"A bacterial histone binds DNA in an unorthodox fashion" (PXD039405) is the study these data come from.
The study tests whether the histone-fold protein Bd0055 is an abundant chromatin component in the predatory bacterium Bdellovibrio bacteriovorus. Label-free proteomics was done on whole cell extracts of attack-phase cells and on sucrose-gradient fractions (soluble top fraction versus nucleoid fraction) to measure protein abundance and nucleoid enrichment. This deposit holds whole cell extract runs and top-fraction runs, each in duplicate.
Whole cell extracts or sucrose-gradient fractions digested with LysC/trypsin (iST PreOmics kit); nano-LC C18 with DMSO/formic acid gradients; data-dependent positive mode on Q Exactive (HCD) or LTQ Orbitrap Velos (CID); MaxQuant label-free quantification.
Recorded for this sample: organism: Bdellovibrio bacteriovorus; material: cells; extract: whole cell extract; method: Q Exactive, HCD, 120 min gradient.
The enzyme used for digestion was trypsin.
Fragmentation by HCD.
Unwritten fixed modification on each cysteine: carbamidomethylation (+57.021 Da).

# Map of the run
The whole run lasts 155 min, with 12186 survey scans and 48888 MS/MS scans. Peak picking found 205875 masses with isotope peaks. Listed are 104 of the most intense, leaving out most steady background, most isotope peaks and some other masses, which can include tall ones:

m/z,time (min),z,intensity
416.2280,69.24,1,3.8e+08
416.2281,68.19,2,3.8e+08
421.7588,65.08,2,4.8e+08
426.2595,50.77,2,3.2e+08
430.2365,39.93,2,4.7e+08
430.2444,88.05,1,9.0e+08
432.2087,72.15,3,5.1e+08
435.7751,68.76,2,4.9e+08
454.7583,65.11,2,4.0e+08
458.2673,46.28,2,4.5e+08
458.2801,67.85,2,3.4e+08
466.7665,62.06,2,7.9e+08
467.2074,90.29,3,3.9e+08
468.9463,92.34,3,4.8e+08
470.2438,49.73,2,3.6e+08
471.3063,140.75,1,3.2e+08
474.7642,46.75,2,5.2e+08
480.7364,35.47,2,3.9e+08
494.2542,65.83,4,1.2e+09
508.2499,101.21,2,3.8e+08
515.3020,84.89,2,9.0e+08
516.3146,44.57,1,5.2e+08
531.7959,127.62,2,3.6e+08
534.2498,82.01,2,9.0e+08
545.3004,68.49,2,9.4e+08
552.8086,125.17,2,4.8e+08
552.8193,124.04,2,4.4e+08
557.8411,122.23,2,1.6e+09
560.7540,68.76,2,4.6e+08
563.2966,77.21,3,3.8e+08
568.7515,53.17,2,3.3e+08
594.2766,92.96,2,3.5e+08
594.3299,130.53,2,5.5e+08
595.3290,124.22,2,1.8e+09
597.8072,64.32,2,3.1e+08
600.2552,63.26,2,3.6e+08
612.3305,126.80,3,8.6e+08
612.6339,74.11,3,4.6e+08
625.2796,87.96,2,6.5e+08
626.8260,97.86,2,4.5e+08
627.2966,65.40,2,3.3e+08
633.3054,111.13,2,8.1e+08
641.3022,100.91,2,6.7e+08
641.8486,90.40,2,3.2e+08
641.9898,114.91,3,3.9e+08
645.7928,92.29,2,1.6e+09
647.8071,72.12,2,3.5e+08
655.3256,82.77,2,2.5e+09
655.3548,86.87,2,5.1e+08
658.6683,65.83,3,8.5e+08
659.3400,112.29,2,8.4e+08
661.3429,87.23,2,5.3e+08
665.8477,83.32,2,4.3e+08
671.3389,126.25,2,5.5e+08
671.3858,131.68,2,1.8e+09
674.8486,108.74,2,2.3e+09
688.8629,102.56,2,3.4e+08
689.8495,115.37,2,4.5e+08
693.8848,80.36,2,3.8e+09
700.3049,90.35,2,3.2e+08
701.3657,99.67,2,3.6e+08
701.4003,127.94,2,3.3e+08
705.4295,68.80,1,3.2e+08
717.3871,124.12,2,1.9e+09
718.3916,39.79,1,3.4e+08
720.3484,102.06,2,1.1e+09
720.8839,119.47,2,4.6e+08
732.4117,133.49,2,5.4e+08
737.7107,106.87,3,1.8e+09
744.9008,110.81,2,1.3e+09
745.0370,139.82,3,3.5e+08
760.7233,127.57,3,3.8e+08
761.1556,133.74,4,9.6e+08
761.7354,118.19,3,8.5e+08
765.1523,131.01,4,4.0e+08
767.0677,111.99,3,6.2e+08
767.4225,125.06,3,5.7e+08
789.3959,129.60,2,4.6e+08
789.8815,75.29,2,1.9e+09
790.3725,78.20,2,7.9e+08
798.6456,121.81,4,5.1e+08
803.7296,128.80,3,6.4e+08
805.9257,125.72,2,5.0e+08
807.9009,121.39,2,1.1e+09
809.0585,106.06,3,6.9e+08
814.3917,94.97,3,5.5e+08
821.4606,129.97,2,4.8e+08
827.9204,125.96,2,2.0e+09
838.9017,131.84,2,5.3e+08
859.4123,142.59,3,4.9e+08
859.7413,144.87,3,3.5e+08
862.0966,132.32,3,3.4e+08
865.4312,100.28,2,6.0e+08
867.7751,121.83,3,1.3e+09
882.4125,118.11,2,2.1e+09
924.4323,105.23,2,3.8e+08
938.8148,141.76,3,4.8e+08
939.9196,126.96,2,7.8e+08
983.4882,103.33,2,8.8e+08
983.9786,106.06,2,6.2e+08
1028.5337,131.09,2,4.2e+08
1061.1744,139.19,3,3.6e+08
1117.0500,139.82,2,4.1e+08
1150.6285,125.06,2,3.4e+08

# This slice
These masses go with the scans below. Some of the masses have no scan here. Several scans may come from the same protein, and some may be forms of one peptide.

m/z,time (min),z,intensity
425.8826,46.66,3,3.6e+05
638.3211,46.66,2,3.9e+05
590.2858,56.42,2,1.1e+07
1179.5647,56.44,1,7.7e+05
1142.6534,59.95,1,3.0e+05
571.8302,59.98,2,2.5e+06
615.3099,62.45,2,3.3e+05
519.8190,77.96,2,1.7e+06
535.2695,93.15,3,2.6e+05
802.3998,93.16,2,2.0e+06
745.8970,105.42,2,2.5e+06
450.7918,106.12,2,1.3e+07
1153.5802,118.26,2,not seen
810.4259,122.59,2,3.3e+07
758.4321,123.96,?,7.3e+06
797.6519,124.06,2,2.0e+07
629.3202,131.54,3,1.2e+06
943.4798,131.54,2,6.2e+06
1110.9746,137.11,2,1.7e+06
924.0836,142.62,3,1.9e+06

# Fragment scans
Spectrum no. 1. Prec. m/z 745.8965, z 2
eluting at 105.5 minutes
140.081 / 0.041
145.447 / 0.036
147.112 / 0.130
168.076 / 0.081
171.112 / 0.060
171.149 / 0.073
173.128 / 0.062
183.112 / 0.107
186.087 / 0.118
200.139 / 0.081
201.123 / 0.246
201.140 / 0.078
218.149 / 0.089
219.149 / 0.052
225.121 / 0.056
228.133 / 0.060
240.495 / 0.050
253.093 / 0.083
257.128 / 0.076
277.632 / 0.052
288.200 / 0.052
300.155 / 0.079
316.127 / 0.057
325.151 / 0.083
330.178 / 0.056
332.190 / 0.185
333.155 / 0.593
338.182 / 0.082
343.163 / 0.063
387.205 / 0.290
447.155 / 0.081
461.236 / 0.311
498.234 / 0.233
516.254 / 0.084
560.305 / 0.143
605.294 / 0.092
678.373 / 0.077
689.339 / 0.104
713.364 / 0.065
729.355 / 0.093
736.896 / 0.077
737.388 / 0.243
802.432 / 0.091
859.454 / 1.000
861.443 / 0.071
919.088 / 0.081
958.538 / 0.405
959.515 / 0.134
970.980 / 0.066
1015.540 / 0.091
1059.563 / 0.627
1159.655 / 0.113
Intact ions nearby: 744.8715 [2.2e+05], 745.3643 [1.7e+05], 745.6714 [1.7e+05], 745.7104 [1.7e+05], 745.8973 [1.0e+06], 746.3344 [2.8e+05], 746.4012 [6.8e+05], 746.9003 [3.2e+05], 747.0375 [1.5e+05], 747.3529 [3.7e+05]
Shortlist:
1) QGFVTVGLEVENAK | confident
Protein: Uncharacterized protein (Bd0718, Q6MPX1)
Peak assignments: {"y8": 859.45, "y10": 1059.56, "b3": 333.16, "y9": 958.54, "y4": 461.24, "y2-NH3": 201.12, "precursor-NH3(2+)": 737.39, "y3": 332.19, "y5": 560.31, "y1": 147.11, "b2": 186.09, "y6": 689.34, "b8": 802.43, "y2": 218.15, "b5-NH3": 516.25, "internal VEN-H2O": 325.15, "y2-H2O": 200.14, "b2-H2O": 168.08, "internal GLE": 300.16, "precursor-H2O(2+)": 736.90, "internal VEN": 343.16, "internal GL": 171.11, "b3-NH3": 316.13}

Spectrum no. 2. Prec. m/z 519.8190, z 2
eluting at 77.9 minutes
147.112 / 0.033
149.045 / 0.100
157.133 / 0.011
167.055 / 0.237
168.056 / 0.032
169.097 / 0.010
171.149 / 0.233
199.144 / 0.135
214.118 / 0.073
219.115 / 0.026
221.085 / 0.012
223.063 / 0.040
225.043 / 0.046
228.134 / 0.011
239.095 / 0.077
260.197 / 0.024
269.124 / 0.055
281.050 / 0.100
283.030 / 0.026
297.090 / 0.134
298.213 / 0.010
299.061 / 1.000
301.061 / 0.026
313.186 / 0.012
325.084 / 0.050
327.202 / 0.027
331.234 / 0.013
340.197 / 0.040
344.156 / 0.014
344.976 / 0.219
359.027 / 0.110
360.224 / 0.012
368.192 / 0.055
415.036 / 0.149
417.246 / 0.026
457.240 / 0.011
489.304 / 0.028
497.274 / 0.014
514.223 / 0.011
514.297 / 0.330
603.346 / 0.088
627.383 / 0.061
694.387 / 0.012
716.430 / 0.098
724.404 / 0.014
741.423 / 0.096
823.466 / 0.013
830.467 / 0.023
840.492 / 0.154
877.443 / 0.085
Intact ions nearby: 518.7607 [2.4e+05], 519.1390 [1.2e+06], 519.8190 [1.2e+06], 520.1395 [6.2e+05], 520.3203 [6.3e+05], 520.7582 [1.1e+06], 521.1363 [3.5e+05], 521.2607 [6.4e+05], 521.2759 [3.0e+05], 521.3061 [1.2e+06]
Shortlist:
1) VVVNLPGNVK | confident
Protein: Uncharacterized protein (Bd0718, Q6MPX1)
Peak assignments: {"y5": 514.30, "a2": 171.15, "y8": 840.49, "b2": 199.14, "y7": 741.42, "y6": 627.38, "internal PGN": 269.12, "internal PGNV": 368.19, "y1": 147.11, "internal VNL": 327.20, "y4": 417.25, "y7-NH3": 724.40, "y5-NH3": 497.27, "y8-NH3": 823.47, "y3": 360.22, "internal VVN": 313.19, "b3": 298.21}

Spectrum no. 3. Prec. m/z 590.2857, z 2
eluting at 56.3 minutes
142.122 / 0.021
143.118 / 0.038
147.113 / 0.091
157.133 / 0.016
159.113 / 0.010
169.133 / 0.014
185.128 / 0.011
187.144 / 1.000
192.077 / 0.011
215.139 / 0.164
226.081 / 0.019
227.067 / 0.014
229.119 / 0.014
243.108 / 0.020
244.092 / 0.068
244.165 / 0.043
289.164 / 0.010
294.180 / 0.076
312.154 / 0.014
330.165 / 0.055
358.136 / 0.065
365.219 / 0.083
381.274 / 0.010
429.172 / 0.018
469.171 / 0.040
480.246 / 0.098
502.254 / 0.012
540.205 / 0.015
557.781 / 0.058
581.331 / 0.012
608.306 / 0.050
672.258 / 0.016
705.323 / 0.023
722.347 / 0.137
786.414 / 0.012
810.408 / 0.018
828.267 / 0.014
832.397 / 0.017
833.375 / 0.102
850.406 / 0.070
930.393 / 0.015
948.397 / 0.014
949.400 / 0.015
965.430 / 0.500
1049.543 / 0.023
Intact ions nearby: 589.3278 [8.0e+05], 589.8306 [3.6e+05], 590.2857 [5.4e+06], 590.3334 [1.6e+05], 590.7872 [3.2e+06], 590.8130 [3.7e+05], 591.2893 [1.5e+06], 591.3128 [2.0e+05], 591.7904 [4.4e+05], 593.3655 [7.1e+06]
Shortlist:
1) TLDQNQDAFK | confident
Protein: TonB C-terminal domain-containing protein (Bd3504, Q6MHN6)
Peak assignments: {"a2": 187.14, "y8": 965.43, "b2": 215.14, "y6": 722.35, "y7-NH3": 833.38, "y4": 480.25, "y1": 147.11, "y3": 365.22, "y2": 294.18, "y7": 850.41, "internal DQ": 244.09, "internal DQN": 358.14, "b3": 330.17, "y5": 608.31, "y6-NH3": 705.32, "internal QN": 243.11, "internal NQDA": 429.17, "y7-H2O": 832.40, "y8-NH3 isotope": 949.40, "internal LD": 229.12, "y8-NH3": 948.40, "b3-H2O": 312.15}

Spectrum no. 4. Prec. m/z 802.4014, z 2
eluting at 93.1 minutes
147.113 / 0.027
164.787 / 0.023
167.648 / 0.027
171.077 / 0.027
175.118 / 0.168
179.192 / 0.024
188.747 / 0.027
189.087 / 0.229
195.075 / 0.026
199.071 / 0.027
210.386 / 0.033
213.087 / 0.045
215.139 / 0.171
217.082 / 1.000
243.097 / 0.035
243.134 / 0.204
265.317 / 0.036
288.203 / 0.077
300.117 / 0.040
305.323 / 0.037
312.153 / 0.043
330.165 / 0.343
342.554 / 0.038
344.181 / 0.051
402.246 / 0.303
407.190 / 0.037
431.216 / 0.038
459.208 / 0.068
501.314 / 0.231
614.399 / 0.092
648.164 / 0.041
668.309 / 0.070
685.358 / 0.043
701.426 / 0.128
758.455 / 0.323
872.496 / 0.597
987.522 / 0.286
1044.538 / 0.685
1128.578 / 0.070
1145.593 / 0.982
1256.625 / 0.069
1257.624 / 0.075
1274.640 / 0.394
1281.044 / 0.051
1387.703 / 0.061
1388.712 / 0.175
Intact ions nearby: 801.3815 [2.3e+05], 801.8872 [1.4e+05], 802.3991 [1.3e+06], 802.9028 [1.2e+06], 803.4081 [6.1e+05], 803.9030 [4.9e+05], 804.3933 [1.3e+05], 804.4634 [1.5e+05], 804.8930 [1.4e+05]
Shortlist:
1) SELETGDNGSLVNLR | confident
Protein: Uncharacterized protein (Bd0718, Q6MPX1)
Peak assignments: {"b2": 217.08, "y11": 1145.59, "y10": 1044.54, "y8": 872.50, "y12": 1274.64, "b3": 330.17, "y7": 758.46, "y3": 402.25, "y9": 987.52, "y4": 501.31, "a2": 189.09, "internal EL": 243.13, "internal EL-CO": 215.14, "y1": 175.12, "y6": 701.43, "y5": 614.40, "y2": 288.20, "y12-H2O isotope": 1257.62, "y12-H2O": 1256.63, "b4": 459.21, "y13": 1387.70, "internal LET": 344.18, "y13-H2O(2+)": 685.36, "b3-H2O": 312.15, "a4": 431.22, "b2-H2O": 199.07}

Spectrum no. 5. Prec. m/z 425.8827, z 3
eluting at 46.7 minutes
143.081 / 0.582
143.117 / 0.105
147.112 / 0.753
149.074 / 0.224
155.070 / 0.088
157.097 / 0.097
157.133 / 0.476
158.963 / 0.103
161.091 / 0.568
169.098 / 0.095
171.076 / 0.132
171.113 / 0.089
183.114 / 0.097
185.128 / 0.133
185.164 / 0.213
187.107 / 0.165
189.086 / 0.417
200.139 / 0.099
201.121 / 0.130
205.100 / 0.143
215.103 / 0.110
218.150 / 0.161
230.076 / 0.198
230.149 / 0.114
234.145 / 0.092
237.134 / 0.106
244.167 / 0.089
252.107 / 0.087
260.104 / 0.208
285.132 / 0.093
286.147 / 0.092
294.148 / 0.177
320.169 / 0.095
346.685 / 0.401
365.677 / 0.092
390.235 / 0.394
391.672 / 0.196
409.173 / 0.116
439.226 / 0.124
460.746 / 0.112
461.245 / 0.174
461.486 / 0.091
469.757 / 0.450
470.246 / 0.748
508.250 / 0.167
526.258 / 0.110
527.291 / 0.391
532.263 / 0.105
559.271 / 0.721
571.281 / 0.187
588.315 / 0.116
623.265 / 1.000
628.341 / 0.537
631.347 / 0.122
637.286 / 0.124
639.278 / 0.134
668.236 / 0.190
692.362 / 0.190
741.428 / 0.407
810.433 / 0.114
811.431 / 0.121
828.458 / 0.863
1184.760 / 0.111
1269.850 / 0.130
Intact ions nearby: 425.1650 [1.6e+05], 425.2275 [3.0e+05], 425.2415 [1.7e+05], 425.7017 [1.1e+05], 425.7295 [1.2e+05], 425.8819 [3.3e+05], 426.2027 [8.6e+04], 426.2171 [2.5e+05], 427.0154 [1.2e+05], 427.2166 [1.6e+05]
Shortlist:
1) STMQSLTHSGVK | confident
Protein: Uncharacterized protein (Bd0718, Q6MPX1)
Peak assignments: {"y8": 828.46, "y1": 147.11, "y9-NH3(2+)": 470.25, "a2": 161.09, "y6": 628.34, "y9-H2O(2+)": 469.76, "b2": 189.09, "y7": 741.43, "y4": 390.24, "y5": 527.29, "internal MQ": 260.10, "y4-NH3(2+)": 187.11, "b2-H2O": 171.08, "internal SL": 201.12, "y8-NH3": 811.43, "internal SL-H2O": 183.11, "internal GV": 157.10}

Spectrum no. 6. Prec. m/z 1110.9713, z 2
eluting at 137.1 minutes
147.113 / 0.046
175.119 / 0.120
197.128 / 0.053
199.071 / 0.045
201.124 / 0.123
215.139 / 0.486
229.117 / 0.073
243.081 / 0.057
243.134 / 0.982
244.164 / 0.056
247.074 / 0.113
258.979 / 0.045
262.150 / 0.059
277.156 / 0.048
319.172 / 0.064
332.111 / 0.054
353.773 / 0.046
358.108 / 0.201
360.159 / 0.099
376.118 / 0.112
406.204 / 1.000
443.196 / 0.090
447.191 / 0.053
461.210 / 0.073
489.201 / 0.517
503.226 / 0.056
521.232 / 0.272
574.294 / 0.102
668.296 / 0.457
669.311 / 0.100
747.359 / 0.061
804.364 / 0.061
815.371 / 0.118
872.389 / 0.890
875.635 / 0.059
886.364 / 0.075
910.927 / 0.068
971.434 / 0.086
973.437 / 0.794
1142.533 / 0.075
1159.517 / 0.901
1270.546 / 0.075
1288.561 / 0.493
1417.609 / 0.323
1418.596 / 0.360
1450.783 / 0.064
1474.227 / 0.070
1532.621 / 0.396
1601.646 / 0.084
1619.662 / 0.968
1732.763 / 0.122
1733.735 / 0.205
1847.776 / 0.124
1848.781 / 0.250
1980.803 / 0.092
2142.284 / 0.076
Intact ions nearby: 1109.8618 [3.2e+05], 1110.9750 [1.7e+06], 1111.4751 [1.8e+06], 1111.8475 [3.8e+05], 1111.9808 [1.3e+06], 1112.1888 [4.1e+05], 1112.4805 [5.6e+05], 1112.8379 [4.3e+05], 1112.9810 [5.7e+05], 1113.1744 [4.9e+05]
Shortlist:
1) LEMDLSDEEWTGFFDSGSR | confident
Protein: Uncharacterized protein (Bd0718, Q6MPX1)
Peak assignments: {"y4": 406.20, "b2": 243.13, "y14": 1619.66, "y10": 1159.52, "y8": 872.39, "y9": 973.44, "b4": 489.20, "y11": 1288.56, "a2": 215.14, "y6": 668.30, "y13": 1532.62, "y12": 1417.61, "y5": 521.23, "y16 isotope": 1848.78, "internal EMD-H2O": 358.11, "y16": 1847.78, "internal LS": 201.12, "y1": 175.12, "y7": 815.37, "internal MD": 247.07, "internal EMD": 376.12, "internal MDL": 360.16, "y14-H2O": 1601.65, "y11-H2O": 1270.55, "internal DL": 229.12, "y3": 319.17, "y2": 262.15, "y5-H2O": 503.23, "internal SDE": 332.11, "internal MDLS": 447.19}

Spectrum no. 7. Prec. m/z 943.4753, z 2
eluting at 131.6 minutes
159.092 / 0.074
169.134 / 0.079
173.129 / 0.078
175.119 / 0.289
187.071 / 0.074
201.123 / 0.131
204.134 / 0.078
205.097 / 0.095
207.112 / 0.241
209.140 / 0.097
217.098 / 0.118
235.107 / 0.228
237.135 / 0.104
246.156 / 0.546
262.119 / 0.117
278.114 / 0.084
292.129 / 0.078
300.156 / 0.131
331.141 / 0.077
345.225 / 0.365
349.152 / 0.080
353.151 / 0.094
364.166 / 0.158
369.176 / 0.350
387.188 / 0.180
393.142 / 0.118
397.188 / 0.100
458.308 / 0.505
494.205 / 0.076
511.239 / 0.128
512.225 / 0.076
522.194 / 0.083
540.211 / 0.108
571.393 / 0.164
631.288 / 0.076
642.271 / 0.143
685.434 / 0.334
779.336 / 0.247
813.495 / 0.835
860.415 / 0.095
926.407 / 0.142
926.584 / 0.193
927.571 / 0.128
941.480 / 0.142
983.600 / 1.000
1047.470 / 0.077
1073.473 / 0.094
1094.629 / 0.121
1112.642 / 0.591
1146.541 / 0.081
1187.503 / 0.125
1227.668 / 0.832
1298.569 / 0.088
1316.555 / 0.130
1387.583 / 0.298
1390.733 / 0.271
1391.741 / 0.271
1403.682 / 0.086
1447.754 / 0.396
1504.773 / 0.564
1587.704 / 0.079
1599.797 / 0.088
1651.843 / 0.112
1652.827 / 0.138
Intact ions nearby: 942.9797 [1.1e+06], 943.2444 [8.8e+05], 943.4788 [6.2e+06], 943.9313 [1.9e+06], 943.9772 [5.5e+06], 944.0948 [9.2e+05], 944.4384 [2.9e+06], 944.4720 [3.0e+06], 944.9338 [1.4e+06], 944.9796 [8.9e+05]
Shortlist:
1) FSFGGYDEGIQNILVAR | confident
Protein: Uncharacterized protein (Bd0718, Q6MPX1)
Peak assignments: {"y9": 983.60, "y7": 813.50, "y11": 1227.67, "y10": 1112.64, "y14": 1504.77, "y2": 246.16, "y4": 458.31, "y13": 1447.75, "y3": 345.23, "y6": 685.43, "y1": 175.12, "y12 isotope": 1391.74, "y12": 1390.73, "a2": 207.11, "b2": 235.11, "y8": 926.58, "y5": 571.39, "b3-H2O": 364.17, "y10-H2O": 1094.63, "internal GGYD": 393.14, "b2-H2O": 217.10, "internal FGG": 262.12, "y15": 1651.84, "internal FG": 205.10, "internal GGY": 278.11, "internal SFGG": 349.15, "internal SFG": 292.13}
Probable second peptide in the scan: ADLSIAENFFHMCFGK, 2+, precursor 943.93. Ions: b2 187.07, y2 204.13, b3 300.16, b4 387.19, y5 642.27, y6 779.34, y7 926.41, y8 1073.47, y10 1316.56, y13 1587.70

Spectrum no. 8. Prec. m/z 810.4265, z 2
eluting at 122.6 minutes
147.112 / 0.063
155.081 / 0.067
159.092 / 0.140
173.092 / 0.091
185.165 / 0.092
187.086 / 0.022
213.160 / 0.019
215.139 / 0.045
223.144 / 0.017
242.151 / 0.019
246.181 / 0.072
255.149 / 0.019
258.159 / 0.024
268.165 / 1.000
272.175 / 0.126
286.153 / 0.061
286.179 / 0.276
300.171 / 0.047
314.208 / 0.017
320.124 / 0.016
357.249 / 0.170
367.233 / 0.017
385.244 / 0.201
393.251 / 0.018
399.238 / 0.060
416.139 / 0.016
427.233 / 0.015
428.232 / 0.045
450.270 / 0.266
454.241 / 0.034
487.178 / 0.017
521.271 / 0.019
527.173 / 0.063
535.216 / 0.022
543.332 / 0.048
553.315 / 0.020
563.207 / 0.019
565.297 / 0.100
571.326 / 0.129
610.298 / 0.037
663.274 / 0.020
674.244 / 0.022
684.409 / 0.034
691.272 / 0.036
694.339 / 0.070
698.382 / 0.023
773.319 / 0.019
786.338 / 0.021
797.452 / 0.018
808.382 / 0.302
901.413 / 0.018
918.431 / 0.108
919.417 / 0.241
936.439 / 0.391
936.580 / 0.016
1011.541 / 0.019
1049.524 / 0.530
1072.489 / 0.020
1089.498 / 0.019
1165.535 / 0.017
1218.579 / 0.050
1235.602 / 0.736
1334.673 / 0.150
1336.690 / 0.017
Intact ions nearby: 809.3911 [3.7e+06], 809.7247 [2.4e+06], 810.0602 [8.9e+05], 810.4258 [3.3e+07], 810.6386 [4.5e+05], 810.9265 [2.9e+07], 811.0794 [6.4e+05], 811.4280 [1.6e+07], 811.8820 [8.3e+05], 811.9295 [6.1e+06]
Shortlist:
1) ATLVWIQNEDGFVK | confident
Protein: TonB C-terminal domain-containing protein (Bd3504, Q6MHN6)
Peak assignments: {"b3-H2O": 268.17, "y10": 1235.60, "y9": 1049.52, "y8": 936.44, "y7": 808.38, "b3": 286.18, "y4": 450.27, "y8-NH3": 919.42, "b4": 385.24, "a4": 357.25, "y11": 1334.67, "immonium W": 159.09, "b5": 571.33, "internal WI-CO": 272.18, "y8-H2O": 918.43, "y5": 565.30, "internal LV-CO": 185.17, "b2": 173.09, "y2": 246.18, "y6": 694.34, "b2-H2O": 155.08, "y1": 147.11, "internal VW": 286.15, "internal LVW": 399.24, "y10-NH3": 1218.58, "a5": 543.33, "internal WI": 300.17, "internal TL": 215.14, "internal WIQ": 428.23, "b6": 684.41, "internal VW-CO": 258.16, "b5-H2O": 553.32, "internal LV": 213.16, "internal IQ": 242.15, "y3": 393.25, "internal TLV": 314.21, "internal QNED": 487.18, "b4-H2O": 367.23, "internal DGF": 320.12, "internal NEDG": 416.14}

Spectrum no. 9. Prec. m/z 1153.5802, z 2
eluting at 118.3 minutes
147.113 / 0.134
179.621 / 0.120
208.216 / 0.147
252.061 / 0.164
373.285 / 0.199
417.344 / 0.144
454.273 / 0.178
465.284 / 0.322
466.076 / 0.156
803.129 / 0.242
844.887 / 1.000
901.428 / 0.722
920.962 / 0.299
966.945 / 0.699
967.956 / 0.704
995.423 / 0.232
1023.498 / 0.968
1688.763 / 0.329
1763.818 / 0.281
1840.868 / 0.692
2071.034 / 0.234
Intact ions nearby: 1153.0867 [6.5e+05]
Shortlist: no peptide assigned

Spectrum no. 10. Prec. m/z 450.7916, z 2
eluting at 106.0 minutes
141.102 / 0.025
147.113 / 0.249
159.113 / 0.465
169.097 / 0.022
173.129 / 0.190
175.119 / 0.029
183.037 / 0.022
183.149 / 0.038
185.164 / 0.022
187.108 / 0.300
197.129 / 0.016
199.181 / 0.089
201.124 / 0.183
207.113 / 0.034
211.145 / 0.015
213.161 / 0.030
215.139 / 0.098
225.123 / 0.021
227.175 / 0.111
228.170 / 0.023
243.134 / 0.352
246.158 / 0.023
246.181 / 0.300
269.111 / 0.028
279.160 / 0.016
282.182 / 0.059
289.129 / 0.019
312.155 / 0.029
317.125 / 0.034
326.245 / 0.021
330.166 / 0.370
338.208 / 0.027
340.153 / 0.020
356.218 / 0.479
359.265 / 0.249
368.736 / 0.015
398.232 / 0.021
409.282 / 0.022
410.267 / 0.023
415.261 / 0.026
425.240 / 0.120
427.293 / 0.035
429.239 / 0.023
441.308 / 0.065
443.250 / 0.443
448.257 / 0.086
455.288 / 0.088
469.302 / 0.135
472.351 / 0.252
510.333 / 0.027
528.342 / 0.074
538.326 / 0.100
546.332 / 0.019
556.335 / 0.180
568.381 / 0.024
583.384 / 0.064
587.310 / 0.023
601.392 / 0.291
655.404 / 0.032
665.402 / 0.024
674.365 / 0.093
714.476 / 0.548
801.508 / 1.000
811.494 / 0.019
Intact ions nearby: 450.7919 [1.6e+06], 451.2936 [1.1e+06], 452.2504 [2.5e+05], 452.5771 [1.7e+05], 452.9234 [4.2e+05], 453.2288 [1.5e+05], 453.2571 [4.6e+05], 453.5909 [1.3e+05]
Shortlist:
1) VSLELLVK | likely
2) VSLELIVK | unlikely
Mass alone cannot separate the I and L versions.
Protein: TonB C-terminal domain-containing protein (Bd3504, Q6MHN6)
Peak assignments, taking the likeliest candidate: {"y7": 801.51, "y6": 714.48, "internal LEL": 356.22, "a2": 159.11, "internal SLEL": 443.25, "internal SLE": 330.17, "internal LE": 243.13, "b2": 187.11, "y2": 246.18, "y5": 601.39, "y4": 472.35, "y1": 147.11, "y3": 359.27, "internal SL-CO": 173.13, "internal SL": 201.12, "internal LELL": 469.30, "internal LL": 227.18, "internal LE-CO": 215.14, "internal LL-CO": 199.18, "internal ELLV": 455.29, "y5-H2O": 583.38, "b3-H2O": 282.18, "b6": 655.40, "internal LV": 213.16, "internal SLE-H2O": 312.16, "internal LEL-H2O": 338.21, "y2-H2O": 228.17, "b4": 429.24, "internal LV-CO": 185.16, "b2-H2O": 169.10, "internal LE-H2O": 225.12, "internal LLV": 326.25}

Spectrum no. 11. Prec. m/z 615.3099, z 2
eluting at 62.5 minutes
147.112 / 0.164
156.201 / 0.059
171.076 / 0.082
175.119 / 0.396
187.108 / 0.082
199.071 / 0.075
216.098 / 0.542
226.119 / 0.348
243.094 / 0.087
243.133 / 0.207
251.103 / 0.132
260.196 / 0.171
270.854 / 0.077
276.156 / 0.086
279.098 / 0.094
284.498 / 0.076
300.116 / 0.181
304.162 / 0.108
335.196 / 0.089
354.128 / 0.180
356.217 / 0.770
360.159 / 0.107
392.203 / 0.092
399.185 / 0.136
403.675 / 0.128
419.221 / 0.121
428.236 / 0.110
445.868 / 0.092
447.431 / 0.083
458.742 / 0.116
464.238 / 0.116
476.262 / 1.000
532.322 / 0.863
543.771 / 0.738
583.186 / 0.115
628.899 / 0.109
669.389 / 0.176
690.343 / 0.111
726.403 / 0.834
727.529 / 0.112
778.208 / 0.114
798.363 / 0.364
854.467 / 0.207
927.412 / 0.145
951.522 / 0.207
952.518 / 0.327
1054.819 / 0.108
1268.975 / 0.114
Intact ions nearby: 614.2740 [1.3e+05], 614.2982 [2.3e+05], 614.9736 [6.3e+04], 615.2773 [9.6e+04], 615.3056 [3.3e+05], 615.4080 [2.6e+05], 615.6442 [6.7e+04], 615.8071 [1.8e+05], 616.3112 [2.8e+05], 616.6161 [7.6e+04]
Shortlist:
1) YDPQGHPFLR | confident
Protein: Uncharacterized protein (Bd0718, Q6MPX1)
Peak assignments: {"y8(2+)": 476.26, "y4": 532.32, "y6": 726.40, "y1": 175.12, "y7": 854.47, "y8": 951.52, "y5": 669.39, "a2": 251.10, "y7-NH3(2+)": 419.22, "b2": 279.10, "y5(2+)": 335.20}

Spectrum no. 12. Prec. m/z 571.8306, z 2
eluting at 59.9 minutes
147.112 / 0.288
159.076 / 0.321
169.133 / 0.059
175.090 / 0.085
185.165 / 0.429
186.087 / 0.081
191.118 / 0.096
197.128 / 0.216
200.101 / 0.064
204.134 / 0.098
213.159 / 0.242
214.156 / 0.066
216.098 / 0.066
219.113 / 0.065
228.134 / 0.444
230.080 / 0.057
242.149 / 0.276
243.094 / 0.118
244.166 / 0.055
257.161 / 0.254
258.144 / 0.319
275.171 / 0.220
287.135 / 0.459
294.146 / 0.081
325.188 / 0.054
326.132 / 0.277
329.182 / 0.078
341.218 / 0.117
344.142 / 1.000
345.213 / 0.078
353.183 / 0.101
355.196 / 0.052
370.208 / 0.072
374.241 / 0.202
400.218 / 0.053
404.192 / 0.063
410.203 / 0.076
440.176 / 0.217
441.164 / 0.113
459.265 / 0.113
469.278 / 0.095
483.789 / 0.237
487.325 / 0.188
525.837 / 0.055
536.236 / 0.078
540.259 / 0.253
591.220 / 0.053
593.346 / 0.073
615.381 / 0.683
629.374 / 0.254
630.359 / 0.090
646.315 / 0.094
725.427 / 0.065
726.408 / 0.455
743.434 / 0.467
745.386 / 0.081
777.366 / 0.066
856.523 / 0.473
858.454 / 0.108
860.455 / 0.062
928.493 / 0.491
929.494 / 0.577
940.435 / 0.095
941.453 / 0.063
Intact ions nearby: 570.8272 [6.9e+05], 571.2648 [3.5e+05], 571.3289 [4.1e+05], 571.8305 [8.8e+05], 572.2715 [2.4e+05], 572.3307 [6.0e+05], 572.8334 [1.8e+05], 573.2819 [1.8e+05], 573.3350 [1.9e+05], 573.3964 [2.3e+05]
Shortlist:
1) SAQLQGALVQK | confident
Protein: Uncharacterized protein (Bd0718, Q6MPX1)
Peak assignments: {"y6": 615.38, "y8": 856.52, "y7": 743.43, "b3": 287.14, "y7-NH3": 726.41, "b2": 159.08, "y2-NH3": 258.14, "y1": 147.11, "internal GAL": 242.15, "y2-H2O": 257.16, "y2": 275.17, "y3": 374.24, "y4": 487.33, "internal LVQ": 341.22, "internal QLQ": 370.21, "b4": 400.22}

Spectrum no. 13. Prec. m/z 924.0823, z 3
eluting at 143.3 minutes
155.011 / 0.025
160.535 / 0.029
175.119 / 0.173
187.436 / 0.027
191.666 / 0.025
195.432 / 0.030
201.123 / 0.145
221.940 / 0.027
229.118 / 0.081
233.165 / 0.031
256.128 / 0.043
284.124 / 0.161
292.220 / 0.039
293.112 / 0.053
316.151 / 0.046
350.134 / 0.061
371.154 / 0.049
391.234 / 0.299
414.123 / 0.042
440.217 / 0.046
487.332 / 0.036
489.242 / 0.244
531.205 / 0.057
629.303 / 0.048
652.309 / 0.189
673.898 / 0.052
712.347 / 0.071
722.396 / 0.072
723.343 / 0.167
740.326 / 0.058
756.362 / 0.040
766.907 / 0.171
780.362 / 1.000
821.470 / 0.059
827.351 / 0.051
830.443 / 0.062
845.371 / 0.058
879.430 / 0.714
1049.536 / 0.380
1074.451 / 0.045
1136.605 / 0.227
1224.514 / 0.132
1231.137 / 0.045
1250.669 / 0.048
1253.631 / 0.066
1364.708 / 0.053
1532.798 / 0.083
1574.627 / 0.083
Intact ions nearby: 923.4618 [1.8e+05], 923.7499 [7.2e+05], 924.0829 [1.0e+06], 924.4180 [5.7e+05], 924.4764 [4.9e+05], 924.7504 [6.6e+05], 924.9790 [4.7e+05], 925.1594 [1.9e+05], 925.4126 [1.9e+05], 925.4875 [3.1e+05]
Shortlist: no confident match

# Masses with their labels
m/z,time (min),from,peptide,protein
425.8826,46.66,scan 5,STMQSLTHSGVK,Uncharacterized protein (Q6MPX1)
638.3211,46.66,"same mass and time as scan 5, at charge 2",STMQSLTHSGVK,Uncharacterized protein (Q6MPX1)
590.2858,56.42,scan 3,TLDQNQDAFK,TonB C-terminal domain-containing protein (Q6MHN6)
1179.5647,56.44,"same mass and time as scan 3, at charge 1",TLDQNQDAFK,TonB C-terminal domain-containing protein (Q6MHN6)
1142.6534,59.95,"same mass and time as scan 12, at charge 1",SAQLQGALVQK,Uncharacterized protein (Q6MPX1)
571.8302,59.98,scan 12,SAQLQGALVQK,Uncharacterized protein (Q6MPX1)
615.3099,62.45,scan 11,YDPQGHPFLR,Uncharacterized protein (Q6MPX1)
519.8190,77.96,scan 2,VVVNLPGNVK,Uncharacterized protein (Q6MPX1)
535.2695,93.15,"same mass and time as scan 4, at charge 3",SELETGDNGSLVNLR,Uncharacterized protein (Q6MPX1)
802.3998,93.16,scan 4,SELETGDNGSLVNLR,Uncharacterized protein (Q6MPX1)
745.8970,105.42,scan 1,QGFVTVGLEVENAK,Uncharacterized protein (Q6MPX1)
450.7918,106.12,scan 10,VSLELLVK (I or L uncertain),TonB C-terminal domain-containing protein (Q6MHN6)
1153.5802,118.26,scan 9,unassigned,-
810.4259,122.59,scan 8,ATLVWIQNEDGFVK,TonB C-terminal domain-containing protein (Q6MHN6)
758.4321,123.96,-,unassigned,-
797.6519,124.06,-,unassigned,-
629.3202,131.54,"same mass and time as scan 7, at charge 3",FSFGGYDEGIQNILVAR,Uncharacterized protein (Q6MPX1)
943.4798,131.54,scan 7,FSFGGYDEGIQNILVAR,Uncharacterized protein (Q6MPX1)
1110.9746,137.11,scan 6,LEMDLSDEEWTGFFDSGSR,Uncharacterized protein (Q6MPX1)
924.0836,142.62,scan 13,unassigned,-

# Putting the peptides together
- Scans 1, 2, 4, 5, 6, 7, 11 and 12: 8 peptides of Uncharacterized protein (Bd0718, Q6MPX1). These scans cover residues 106-116, 123-137, 144-153, 155-164, 230-246, 306-317, 474-492 and 504-517 of its 578 residues.
- Scans 3, 8 and 10: 3 peptides of TonB C-terminal domain-containing protein (Bd3504, Q6MHN6). These scans cover residues 50-59, 76-89 and 127-134 of its 134 residues.